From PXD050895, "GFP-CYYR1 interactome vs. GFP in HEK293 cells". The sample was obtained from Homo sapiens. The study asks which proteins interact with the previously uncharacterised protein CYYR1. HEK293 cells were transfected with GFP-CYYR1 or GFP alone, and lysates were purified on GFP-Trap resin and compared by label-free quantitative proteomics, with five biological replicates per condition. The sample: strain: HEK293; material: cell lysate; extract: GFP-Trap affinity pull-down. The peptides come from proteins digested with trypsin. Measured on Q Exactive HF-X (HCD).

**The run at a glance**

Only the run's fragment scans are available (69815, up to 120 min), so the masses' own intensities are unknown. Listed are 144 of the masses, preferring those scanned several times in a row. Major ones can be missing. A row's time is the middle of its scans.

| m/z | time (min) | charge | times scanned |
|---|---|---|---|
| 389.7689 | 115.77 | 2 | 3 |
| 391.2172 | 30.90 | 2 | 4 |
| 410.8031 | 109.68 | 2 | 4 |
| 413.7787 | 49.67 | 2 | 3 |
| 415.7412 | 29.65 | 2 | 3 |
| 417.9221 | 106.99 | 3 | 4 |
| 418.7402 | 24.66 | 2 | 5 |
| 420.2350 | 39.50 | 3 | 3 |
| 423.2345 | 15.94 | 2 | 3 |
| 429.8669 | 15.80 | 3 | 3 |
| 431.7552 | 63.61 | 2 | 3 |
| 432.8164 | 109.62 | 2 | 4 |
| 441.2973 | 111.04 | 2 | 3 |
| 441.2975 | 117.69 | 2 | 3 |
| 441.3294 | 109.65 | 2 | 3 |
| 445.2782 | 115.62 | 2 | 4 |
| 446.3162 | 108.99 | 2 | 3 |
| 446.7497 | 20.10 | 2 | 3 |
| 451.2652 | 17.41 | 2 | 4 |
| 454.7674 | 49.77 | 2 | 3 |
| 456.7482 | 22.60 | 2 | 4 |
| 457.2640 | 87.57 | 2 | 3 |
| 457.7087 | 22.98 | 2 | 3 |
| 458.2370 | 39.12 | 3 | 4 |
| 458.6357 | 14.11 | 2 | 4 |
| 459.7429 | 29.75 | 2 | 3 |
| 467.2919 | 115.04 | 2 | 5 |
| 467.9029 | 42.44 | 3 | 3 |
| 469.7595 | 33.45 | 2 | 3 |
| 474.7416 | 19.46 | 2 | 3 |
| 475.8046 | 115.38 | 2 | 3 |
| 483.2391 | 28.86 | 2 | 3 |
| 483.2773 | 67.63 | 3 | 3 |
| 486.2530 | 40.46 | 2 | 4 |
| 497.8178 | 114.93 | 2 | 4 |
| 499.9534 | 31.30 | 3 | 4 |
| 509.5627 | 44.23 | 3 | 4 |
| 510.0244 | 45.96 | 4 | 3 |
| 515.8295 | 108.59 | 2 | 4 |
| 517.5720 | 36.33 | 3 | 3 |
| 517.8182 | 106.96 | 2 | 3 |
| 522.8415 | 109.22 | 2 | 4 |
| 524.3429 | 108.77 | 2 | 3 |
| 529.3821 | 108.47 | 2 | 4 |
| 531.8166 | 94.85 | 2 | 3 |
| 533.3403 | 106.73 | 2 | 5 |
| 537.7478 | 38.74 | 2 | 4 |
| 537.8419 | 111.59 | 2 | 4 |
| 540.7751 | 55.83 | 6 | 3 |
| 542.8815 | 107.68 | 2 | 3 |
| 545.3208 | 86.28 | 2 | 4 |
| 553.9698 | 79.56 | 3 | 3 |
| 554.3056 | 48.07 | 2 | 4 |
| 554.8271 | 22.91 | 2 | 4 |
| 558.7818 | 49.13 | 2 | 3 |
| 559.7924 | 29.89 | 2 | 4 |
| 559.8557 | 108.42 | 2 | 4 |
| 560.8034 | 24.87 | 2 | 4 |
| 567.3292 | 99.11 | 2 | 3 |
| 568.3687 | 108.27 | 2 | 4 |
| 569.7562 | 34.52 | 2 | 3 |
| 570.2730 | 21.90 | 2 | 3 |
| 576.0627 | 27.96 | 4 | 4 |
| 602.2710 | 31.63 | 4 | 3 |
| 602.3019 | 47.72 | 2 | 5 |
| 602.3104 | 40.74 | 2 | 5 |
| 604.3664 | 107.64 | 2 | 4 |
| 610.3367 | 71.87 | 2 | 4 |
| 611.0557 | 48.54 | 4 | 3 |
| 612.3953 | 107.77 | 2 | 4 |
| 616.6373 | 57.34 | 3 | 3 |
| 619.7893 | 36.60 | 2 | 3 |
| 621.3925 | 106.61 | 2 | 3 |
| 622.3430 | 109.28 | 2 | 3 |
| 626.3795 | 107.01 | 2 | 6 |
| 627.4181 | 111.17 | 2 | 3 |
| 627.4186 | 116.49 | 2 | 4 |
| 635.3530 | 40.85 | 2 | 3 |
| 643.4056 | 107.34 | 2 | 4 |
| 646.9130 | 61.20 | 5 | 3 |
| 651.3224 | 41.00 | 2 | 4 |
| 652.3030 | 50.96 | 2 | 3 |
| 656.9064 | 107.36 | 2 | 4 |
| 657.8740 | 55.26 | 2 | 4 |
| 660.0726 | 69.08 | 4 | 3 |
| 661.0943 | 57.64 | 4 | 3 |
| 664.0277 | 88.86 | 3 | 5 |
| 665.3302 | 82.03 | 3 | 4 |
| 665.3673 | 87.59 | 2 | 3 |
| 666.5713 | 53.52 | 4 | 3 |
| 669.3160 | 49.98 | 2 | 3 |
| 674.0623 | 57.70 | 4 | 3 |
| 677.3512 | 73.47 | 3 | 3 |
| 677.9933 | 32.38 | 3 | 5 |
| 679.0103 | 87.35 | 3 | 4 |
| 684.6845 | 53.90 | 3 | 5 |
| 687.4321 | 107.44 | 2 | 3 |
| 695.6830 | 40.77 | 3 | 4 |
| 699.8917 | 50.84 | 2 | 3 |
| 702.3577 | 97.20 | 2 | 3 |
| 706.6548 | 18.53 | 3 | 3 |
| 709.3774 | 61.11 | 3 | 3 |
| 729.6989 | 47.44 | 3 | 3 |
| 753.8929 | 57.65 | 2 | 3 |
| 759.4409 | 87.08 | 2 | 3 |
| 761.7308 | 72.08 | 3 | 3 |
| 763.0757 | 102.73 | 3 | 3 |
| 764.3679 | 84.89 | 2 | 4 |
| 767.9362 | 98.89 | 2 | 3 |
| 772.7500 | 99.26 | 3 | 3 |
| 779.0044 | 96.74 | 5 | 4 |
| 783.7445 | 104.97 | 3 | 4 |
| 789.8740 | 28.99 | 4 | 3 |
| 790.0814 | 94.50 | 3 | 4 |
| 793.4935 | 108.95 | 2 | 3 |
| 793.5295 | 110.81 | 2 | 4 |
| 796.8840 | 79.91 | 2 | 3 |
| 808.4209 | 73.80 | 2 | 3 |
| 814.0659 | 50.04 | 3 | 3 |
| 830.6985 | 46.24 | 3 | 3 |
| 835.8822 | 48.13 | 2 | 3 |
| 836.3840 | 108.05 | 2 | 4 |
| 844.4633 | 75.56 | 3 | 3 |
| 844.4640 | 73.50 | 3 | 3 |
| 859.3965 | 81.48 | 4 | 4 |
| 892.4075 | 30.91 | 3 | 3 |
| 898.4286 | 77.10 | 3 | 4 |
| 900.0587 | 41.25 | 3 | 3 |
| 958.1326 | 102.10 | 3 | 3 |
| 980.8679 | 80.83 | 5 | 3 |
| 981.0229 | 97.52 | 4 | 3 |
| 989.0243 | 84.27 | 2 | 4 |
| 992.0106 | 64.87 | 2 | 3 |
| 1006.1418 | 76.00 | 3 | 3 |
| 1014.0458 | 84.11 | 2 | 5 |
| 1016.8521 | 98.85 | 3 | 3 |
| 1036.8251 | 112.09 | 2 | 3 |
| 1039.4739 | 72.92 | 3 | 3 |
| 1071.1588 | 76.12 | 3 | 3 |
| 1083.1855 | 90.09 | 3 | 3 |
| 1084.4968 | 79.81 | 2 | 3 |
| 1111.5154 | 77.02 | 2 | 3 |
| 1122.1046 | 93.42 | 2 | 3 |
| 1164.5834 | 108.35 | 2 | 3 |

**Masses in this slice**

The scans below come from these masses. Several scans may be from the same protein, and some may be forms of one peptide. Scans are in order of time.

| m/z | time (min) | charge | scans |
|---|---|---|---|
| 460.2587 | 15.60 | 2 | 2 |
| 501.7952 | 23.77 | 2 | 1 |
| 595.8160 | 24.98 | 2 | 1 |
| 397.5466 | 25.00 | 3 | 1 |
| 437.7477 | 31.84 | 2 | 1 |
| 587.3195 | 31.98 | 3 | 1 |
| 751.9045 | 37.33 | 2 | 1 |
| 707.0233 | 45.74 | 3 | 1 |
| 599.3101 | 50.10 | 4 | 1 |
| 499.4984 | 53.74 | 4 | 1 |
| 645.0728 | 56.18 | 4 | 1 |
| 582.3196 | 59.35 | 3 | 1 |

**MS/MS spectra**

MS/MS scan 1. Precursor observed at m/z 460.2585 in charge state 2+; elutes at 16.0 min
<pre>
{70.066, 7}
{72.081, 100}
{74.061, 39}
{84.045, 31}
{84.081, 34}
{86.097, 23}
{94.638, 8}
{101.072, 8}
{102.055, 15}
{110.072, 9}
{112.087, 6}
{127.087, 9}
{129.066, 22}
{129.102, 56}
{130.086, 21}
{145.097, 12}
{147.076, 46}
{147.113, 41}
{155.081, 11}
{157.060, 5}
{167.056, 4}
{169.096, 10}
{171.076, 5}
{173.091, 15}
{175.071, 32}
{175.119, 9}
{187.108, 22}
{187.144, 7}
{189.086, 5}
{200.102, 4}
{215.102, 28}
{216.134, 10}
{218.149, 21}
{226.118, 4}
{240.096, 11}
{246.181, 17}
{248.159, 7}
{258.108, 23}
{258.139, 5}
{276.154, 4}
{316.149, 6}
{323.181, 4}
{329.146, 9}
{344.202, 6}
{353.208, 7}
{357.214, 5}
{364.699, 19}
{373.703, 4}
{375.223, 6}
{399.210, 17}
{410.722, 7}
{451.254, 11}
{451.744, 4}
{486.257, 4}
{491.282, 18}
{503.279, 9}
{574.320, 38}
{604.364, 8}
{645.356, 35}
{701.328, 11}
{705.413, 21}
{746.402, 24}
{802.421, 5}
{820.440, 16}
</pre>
Suggested sequence: VDTLSKEK, 0.99
Protein: Golgin subfamily A member 4 (GOLGA4, Q13439)
Identified fragments:
- y1, 147.113
- y2, 276.154
- y4, 491.282
- y5, 604.364
- y6, 705.413
- y6^2, 353.208
- y7, 820.440
- y7^2, 410.722
- b2, 215.102
- b3, 316.149
- y1-H2O, 129.102
- y1-NH3, 130.086
- y6-H2O^2, 344.202
- y7-H2O, 802.421
- a2, 187.108
- prec-H2O^2, 451.254
- prec-NH3^2, 451.744
- imm(V), 72.081
- imm(T), 74.061
- imm(E-H2O), 84.045
- imm(K-NH3), 84.081
- imm(L/I), 86.097
- imm(E), 102.055
Probable co-eluting peptide: SSTAAQEVK (2+, m/z 460.74): b2 175.071, y2 246.181, y3 375.223, y4 503.279, y5 574.320, y6 645.356, y7 746.402

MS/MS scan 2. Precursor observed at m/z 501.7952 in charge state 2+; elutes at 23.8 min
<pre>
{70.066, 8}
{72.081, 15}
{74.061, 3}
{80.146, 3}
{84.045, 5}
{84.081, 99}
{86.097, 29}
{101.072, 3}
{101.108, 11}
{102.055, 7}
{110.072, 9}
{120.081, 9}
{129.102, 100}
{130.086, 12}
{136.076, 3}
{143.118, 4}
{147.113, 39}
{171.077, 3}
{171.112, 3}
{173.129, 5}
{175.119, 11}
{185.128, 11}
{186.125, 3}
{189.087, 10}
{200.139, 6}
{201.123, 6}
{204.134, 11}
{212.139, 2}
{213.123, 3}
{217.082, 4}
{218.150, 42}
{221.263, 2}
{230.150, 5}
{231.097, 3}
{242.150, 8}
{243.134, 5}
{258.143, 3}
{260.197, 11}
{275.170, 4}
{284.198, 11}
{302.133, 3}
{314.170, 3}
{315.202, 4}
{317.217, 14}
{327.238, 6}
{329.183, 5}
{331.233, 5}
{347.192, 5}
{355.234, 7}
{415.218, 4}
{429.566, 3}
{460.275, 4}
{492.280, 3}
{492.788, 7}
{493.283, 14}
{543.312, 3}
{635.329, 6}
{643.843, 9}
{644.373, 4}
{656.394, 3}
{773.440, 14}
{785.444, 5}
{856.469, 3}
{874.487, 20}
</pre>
Suggested sequence: KTEALLEAK, 0.99
Protein: Golgin subfamily A member 4 (GOLGA4, Q13439)
Identified fragments:
- y1, 147.113
- y2, 218.150
- y3, 347.192
- y4, 460.275
- y7, 773.440
- y8, 874.487
- b2, 230.150
- b5, 543.312
- b6, 656.394
- b7, 785.444
- b8, 856.469
- y1-H2O, 129.102
- y1-NH3, 130.086
- y2-H2O, 200.139
- y2-NH3, 201.123
- y3-H2O, 329.183
- b2-H2O, 212.139
- b2-NH3, 213.123
- a1, 101.108
- prec-H2O^2, 492.788
- prec-NH3^2, 493.283
- TEA internal, 302.133
- EAL internal, 314.170
- TEAL internal, 415.218
- imm(T), 74.061
- imm(E-H2O), 84.045
- imm(K-NH3), 84.081
- imm(L/I), 86.097
- imm(E), 102.055

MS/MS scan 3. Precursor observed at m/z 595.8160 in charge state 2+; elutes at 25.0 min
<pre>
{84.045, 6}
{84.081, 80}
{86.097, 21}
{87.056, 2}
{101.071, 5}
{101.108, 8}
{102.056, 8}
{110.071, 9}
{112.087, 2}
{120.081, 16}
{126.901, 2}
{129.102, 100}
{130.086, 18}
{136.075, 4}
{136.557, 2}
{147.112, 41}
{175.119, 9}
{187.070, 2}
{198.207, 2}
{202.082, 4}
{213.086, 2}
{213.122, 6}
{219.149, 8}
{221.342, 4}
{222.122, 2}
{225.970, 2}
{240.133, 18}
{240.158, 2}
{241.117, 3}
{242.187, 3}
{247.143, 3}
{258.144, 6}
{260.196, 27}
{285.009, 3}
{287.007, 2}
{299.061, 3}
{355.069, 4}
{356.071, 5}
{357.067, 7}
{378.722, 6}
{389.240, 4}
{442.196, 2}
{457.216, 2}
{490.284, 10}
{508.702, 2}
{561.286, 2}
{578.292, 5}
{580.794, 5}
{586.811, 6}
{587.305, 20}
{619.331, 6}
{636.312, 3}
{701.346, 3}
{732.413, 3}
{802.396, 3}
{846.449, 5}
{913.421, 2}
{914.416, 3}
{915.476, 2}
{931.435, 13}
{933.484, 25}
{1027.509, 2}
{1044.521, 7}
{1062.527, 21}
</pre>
Suggested sequence: KESNLETELK, 0.99
Protein: Golgin subfamily A member 4 (GOLGA4, Q13439)
Identified fragments:
- y1, 147.112
- y2, 260.196
- y3, 389.240
- y4, 490.284
- y5, 619.331
- y6, 732.413
- y7, 846.449
- y8, 933.484
- y9, 1062.527
- b2, 258.144
- b6, 701.346
- b7, 802.396
- b8, 931.435
- b9, 1044.521
- y1-H2O, 129.102
- y1-NH3, 130.086
- y2-H2O, 242.187
- y8-H2O, 915.476
- b2-H2O, 240.133
- b2-NH3, 241.117
- b4-NH3, 442.196
- b8-H2O, 913.421
- b8-NH3, 914.416
- b8-H2O^2, 457.216
- a1, 101.108
- prec-H2O^2, 586.811
- prec-NH3^2, 587.305
- SN internal, 202.082
- imm(E-H2O), 84.045
- imm(K-NH3), 84.081
- imm(L/I), 86.097
- imm(N), 87.056
- imm(E), 102.056

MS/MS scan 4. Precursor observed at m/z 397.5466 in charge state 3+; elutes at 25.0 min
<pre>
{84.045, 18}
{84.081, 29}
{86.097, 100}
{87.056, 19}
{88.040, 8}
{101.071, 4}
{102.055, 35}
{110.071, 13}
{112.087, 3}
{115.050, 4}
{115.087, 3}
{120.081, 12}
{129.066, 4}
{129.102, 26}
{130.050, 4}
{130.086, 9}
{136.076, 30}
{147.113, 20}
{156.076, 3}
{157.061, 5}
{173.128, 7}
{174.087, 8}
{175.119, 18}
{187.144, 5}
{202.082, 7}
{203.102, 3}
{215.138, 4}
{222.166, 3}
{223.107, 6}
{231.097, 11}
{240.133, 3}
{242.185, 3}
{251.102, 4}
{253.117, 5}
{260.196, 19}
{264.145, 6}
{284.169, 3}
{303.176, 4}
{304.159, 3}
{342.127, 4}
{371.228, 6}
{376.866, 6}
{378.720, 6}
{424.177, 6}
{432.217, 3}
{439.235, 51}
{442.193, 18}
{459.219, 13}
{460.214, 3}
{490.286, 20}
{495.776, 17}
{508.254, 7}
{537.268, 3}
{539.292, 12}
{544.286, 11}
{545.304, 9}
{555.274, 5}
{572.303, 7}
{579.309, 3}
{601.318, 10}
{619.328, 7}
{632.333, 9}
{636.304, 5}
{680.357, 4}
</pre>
The same neutral mass as scan 3, at another charge and at about the same time. The peaks in common include scan 3's y1, y2, y4 and y5.
Suggested sequence: KESNLETELK, 0.99
Protein: Golgin subfamily A member 4 (GOLGA4, Q13439)
Identified fragments:
- y1, 147.113
- y2, 260.196
- y4, 490.286
- y5, 619.328
- b4, 459.219
- b5, 572.303
- y1-H2O, 129.102
- y1-NH3, 130.086
- y2-H2O, 242.185
- y3-H2O, 371.228
- y5-H2O, 601.318
- b2-H2O, 240.133
- b4-NH3, 442.193
- b5-NH3, 555.274
- imm(E-H2O), 84.045
- imm(K-NH3), 84.081
- imm(L/I), 86.097
- imm(N), 87.056
- imm(E), 102.055

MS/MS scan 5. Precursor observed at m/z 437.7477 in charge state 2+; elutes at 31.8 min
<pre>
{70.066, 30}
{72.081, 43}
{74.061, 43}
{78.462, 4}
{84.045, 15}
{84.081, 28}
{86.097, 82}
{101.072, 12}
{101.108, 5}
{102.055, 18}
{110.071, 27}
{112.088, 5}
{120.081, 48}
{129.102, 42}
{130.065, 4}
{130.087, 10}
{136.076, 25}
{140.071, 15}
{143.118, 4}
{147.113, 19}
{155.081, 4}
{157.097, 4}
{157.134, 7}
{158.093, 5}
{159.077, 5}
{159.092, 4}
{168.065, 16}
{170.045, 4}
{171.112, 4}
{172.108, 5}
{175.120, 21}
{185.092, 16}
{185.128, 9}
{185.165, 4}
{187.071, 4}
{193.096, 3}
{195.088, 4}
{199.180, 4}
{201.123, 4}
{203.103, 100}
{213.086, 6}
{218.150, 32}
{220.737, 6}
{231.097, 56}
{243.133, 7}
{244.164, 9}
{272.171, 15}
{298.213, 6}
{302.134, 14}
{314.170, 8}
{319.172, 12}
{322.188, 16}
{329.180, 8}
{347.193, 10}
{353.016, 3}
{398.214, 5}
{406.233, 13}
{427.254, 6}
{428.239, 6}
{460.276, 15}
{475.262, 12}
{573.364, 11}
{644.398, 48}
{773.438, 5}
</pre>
Compared with scan 2, the neutral mass is about 128.10 Da lighter. The peaks in common include that scan's y1, y2, y3, y4 and y7.
Suggested sequence: TEALLEAK, 0.99
Protein: Golgin subfamily A member 4 (GOLGA4, Q13439)
Identified fragments:
- y1, 147.113
- y2, 218.150
- y3, 347.193
- y4, 460.276
- y5, 573.364
- y6, 644.398
- y7, 773.438
- b2, 231.097
- b3, 302.134
- y1-H2O, 129.102
- y1-NH3, 130.087
- y2-NH3, 201.123
- y3-H2O, 329.180
- b2-H2O, 213.086
- a1, 74.061
- a2, 203.103
- AL-CO internal, 157.134
- AL internal, 185.128
- LE internal, 243.133
- ALL internal, 298.213
- EAL internal, 314.170
- EALL internal, 427.254
- imm(E-H2O), 84.045
- imm(K-NH3), 84.081
- imm(L/I), 86.097
- imm(K), 101.108
- imm(E), 102.055

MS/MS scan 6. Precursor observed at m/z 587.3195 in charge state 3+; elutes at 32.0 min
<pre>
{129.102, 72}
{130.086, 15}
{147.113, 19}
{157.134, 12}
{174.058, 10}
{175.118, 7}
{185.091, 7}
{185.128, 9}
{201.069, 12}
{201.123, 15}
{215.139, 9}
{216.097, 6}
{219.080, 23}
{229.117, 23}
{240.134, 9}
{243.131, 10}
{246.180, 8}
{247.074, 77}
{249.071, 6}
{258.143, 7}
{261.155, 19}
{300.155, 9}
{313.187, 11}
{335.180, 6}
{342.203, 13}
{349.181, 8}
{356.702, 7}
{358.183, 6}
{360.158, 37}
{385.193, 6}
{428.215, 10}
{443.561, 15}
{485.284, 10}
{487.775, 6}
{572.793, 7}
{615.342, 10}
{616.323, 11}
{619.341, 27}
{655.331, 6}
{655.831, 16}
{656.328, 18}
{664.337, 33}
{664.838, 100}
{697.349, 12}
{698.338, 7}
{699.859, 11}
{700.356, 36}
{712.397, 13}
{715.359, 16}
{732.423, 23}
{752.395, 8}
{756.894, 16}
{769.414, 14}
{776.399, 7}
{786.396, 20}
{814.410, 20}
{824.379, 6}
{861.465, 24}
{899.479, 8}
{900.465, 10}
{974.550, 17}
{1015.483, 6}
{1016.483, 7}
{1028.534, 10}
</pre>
Suggested sequence: KELENTALELSQKEK, 0.99
Protein: Golgin subfamily A member 4 (GOLGA4, Q13439)
Identified fragments:
- y1, 147.113
- y5, 619.341
- y6, 732.423
- y7, 861.465
- y8, 974.550
- y8^2, 487.775
- b2, 258.143
- b6, 715.359
- b6^2, 358.183
- b7, 786.396
- b8, 899.479
- y1-H2O, 129.102
- y1-NH3, 130.086
- b2-H2O, 240.134
- b6-H2O, 697.349
- b6-NH3, 698.338
- b6-H2O^2, 349.181
- b7-NH3^2, 385.193
Probable co-eluting peptide: MDLAPSKDMGPPKENK (3+, m/z 586.62): b2 247.074, y2 261.155, b3 360.158, y5 615.342, y6 712.397, y7 769.414, y9 1015.483

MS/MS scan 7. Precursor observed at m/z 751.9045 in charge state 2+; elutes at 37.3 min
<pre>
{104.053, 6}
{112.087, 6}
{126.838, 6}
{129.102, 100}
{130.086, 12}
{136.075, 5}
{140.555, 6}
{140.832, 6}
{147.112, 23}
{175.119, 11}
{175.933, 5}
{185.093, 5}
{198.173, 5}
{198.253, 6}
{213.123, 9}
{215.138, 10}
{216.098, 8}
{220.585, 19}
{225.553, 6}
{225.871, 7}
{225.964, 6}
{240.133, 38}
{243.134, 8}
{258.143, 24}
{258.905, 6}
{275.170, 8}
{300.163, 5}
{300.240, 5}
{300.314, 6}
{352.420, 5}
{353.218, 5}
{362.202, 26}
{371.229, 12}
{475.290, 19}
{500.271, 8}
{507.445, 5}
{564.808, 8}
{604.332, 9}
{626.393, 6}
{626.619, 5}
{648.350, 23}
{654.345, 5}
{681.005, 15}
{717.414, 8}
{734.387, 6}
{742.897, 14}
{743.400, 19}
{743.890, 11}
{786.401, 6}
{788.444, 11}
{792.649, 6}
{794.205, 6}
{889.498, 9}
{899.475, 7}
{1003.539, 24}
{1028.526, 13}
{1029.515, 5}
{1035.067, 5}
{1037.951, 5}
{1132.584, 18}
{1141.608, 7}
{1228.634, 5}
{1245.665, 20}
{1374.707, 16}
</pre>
Against scan 6, the neutral mass is about 257.14 Da lighter. Recurring here: that scan's b2, b7, b8 and y1. Shifted by that mass: scan 6's y5 to 362.202 (y3 here), y6 to 475.290 (y4 here), y7 to 604.332 (y5 here), y8 to 717.414 (y6 here).
Suggested sequence: KELENTALELSQK, 0.99
Protein: Golgin subfamily A member 4 (GOLGA4, Q13439)
Identified fragments:
- y1, 147.112
- y2, 275.170
- y3, 362.202
- y4, 475.290
- y5, 604.332
- y6, 717.414
- y7, 788.444
- y8, 889.498
- y9, 1003.539
- y10, 1132.584
- y11, 1245.665
- y12, 1374.707
- b2, 258.143
- b3, 371.229
- b4, 500.271
- b7, 786.401
- b8, 899.475
- b9, 1028.526
- b10, 1141.608
- b11, 1228.634
- y1-H2O, 129.102
- y1-NH3, 130.086
- b2-H2O, 240.133
- b3-H2O, 353.218
- prec-H2O^2, 742.897
- prec-NH3^2, 743.400
- EL-CO internal, 215.138
- NT internal, 216.098
- EL internal, 243.134

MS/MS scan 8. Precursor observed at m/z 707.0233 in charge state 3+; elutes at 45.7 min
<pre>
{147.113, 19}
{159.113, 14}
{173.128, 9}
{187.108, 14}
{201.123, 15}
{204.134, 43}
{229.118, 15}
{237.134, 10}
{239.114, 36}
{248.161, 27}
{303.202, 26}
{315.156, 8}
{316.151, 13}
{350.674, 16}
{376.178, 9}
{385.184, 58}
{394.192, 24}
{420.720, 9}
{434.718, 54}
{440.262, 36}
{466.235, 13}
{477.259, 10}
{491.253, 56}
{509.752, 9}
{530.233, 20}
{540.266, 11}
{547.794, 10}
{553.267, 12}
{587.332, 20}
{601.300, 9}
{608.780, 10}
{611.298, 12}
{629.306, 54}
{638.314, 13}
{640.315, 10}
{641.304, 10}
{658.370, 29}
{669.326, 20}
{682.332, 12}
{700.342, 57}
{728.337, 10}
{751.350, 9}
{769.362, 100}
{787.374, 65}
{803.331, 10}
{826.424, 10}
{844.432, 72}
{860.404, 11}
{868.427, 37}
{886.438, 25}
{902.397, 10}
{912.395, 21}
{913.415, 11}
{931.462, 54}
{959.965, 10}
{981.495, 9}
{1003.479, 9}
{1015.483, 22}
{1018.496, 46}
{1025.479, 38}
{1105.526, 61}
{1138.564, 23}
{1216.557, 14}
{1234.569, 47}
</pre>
Suggested sequence: LSAKEDSIHILNEEYETK, 0.99
Protein: Golgin subfamily A member 4 (GOLGA4, Q13439)
Identified fragments:
- y1, 147.113
- y2, 248.161
- y4, 540.266
- y7, 912.395
- y8, 1025.479
- y9, 1138.564
- y10^2, 638.314
- y14^2, 860.404
- y16^2, 959.965
- y16^3, 640.315
- y17^2, 1003.479
- y17^3, 669.326
- b2, 201.123
- b8, 844.432
- b9, 981.495
- b9^2, 491.253
- b10^2, 547.794
- y10-H2O^2, 629.306
- y13-NH3^2, 787.374
- b8-H2O, 826.424
- a2, 173.128
- DSI internal, 316.151
Probable co-eluting peptide: HTFSGVASVESSSGEAFHVGK (3+, m/z 707.34): y2 204.134, b2 239.114, y3 303.202, y4 440.262, b5 530.233, y5 587.332, y6 658.370, b7 700.342, b9 886.438, y9 931.462, b10 1015.483, y10 1018.496, y11 1105.526, y12 1234.569

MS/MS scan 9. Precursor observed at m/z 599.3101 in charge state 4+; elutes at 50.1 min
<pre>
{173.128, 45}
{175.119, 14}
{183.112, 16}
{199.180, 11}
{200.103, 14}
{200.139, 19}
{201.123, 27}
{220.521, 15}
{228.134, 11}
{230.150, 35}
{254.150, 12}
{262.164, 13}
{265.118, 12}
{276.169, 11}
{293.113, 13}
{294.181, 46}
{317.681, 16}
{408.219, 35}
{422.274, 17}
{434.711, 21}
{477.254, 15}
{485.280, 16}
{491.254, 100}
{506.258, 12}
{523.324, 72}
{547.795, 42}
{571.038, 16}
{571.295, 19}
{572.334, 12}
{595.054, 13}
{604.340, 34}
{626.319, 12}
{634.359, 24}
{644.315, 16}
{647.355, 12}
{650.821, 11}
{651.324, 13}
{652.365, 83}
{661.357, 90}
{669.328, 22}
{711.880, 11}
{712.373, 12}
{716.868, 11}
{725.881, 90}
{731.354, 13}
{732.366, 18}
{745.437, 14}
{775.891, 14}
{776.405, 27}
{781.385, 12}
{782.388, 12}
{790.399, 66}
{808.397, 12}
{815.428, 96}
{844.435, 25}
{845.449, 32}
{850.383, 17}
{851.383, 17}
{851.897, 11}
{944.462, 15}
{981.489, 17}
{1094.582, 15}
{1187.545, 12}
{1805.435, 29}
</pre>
Compared with scan 8, the neutral mass is about 275.16 Da heavier. The peaks in common include that scan's b2, b8, b9, b9^2 and b10^2. Moved by the same mass, divided by the ion's charge: that scan's y1 to 422.274 (y3 here), y2 to 523.324 (y4 here), y4 to 815.428 (y6 here), y7 to 1187.545 (y9 here), y10^2 to 775.891 (y12^2 here).
Suggested sequence: LSAKEDSIHILNEEYETKFK, 0.99
Protein: Golgin subfamily A member 4 (GOLGA4, Q13439)
Identified fragments:
- y2, 294.181
- y3, 422.274
- y4, 523.324
- y4^2, 262.164
- y5, 652.365
- y6, 815.428
- y6^2, 408.219
- y7, 944.462
- y9, 1187.545
- y10^2, 650.821
- y12^2, 775.891
- y19^4, 571.038
- b2, 201.123
- b6, 644.315
- b7, 731.354
- b8, 844.435
- b9, 981.489
- b9^2, 491.254
- b10, 1094.582
- b10^2, 547.795
- b11^2, 604.340
- b12^2, 661.357
- b13^2, 725.881
- b14^2, 790.399
- y2-H2O, 276.169
- y5-H2O, 634.359
- y5-H2O^2, 317.681
- b2-H2O, 183.112
- b3-H2O, 254.150
- b6-H2O, 626.319
- b13-H2O^2, 716.868
- b14-H2O^2, 781.385
- a2, 173.128
- prec-NH3^4, 595.054
- AK internal, 200.139
- LN internal, 228.134
- TK internal, 230.150
- EY-CO internal, 265.118
- EY internal, 293.113
- ETKF internal, 506.258
- y10^2 iso1, 651.324

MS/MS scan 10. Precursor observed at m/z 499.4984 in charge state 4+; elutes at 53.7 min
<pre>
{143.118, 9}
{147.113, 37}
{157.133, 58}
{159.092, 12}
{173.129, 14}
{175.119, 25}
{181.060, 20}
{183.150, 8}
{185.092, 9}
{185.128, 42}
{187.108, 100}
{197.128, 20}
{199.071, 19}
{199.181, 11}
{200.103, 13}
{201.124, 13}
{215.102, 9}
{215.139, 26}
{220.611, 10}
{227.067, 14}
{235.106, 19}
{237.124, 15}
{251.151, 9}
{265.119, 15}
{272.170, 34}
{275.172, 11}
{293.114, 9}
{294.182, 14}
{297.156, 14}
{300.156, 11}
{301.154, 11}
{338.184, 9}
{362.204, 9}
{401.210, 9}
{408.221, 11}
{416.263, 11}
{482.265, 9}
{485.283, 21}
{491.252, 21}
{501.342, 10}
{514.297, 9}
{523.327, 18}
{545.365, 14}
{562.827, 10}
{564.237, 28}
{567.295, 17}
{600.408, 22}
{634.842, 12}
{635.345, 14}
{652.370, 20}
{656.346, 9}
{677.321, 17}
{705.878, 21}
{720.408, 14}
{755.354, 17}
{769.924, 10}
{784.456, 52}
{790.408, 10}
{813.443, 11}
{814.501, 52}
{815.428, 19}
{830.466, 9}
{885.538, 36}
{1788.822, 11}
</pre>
Compared with scan 9, the neutral mass is about 399.25 Da lighter. The peaks in common include that scan's y2, y4, y5, y6 and y6^2.
Suggested sequence: EDSIHILNEEYETKFK, 0.90
Protein: Golgin subfamily A member 4 (GOLGA4, Q13439)
Identified fragments:
- y1, 147.113
- y2, 294.182
- y4, 523.327
- y5, 652.370
- y6, 815.428
- y6^2, 408.221
- y5-NH3, 635.345
- b2-H2O, 227.067
- b5-H2O, 564.237
- b6-H2O, 677.321
- b7-H2O, 790.408

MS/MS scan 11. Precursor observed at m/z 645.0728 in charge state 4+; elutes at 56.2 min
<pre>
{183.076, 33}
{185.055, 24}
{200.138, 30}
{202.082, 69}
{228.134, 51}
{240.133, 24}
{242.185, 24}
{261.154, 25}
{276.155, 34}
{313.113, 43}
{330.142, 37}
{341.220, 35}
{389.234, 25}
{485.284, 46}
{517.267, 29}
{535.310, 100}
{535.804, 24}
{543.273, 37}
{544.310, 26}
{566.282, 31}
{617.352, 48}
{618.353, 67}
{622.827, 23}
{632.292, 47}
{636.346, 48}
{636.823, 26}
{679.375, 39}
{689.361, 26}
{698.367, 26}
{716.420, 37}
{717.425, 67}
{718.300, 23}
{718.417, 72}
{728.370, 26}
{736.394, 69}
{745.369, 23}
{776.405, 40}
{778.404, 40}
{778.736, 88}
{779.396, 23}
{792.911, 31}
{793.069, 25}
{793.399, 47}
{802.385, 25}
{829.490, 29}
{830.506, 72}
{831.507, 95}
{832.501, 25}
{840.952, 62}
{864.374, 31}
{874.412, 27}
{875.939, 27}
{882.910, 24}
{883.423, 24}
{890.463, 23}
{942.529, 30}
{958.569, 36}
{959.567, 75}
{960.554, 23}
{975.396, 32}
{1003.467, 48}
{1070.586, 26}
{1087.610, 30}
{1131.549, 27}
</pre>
Suggested sequence: EAYEKDEQINLLKEELDQQNK, 0.99
Protein: Golgin subfamily A member 4 (GOLGA4, Q13439)
Identified fragments:
- y2, 261.154
- y4, 517.267
- y5, 632.292
- y6, 745.369
- y7, 874.412
- y8, 1003.467
- y9, 1131.549
- y9^2, 566.282
- y10^2, 622.827
- y11^2, 679.375
- y12^2, 736.394
- y19^3, 793.069
- y6-NH3, 728.370
- b2-H2O, 183.076
- b6-H2O, 718.300
- b8-H2O, 975.396
- b13-NH3^2, 779.396
- y19^3 iso1, 793.399

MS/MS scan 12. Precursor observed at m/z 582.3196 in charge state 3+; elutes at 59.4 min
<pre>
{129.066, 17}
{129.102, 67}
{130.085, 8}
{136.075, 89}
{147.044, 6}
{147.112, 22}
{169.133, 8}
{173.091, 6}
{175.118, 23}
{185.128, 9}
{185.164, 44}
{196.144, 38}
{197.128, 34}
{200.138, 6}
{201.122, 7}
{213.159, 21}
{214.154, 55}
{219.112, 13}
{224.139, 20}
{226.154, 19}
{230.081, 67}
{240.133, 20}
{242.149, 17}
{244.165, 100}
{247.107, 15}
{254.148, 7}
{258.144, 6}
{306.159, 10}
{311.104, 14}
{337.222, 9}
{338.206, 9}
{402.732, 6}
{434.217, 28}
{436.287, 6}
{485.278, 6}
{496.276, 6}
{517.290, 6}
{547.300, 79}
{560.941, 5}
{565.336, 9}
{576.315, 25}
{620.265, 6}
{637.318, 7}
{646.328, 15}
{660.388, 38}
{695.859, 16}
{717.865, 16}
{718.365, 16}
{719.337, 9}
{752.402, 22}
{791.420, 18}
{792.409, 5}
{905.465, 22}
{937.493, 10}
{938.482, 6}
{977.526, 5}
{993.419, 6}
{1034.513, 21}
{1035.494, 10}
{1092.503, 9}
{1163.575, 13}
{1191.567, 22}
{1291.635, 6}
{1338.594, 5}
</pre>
Suggested sequence: QILVEKENMILQMR, 0.99
Protein: Golgin subfamily A member 4 (GOLGA4, Q13439)
Identified fragments:
- y1, 175.118
- y2, 306.159
- y3, 434.217
- y4, 547.300
- y5, 660.388
- y6, 791.420
- y7, 905.465
- y8, 1034.513
- y10, 1291.635
- y10^2, 646.328
- y11^2, 695.859
- y12^2, 752.402
- b2, 242.149
- y10-H2O^2, 637.318
- b2-H2O, 224.139
- b3-H2O, 337.222
- b3-NH3, 338.206
- b4-H2O, 436.287
- b5-H2O, 565.336
- b8-NH3, 937.493
- a2, 214.154
- prec-H2O^3, 576.315

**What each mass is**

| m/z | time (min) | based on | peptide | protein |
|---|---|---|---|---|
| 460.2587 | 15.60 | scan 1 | VDTLSKEK | GOLGA4 |
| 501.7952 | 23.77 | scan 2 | KTEALLEAK | GOLGA4 |
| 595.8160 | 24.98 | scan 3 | KESNLETELK | GOLGA4 |
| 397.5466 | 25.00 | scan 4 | KESNLETELK | GOLGA4 |
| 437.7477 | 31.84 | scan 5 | TEALLEAK | GOLGA4 |
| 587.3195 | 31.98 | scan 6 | KELENTALELSQKEK | GOLGA4 |
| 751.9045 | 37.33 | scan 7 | KELENTALELSQK | GOLGA4 |
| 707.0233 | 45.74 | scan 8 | LSAKEDSIHILNEEYETK | GOLGA4 |
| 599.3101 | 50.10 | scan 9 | LSAKEDSIHILNEEYETKFK | GOLGA4 |
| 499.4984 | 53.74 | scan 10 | EDSIHILNEEYETKFK | GOLGA4 |
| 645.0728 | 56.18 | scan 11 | EAYEKDEQINLLKEELDQQNK | GOLGA4 |
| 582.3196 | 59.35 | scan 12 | QILVEKENMILQMR | GOLGA4 |

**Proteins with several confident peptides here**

- Scans 1, 2, 3, 4, 5, 6, 7, 8, 9, 10, 11 and 12: 11 peptides of Golgin subfamily A member 4 (GOLGA4, Q13439). These scans cover residues 904-917, 931-950, 983-997, 1223-1231, 1421-1428, 1473-1493 and 1512-1521 of its 2230 residues.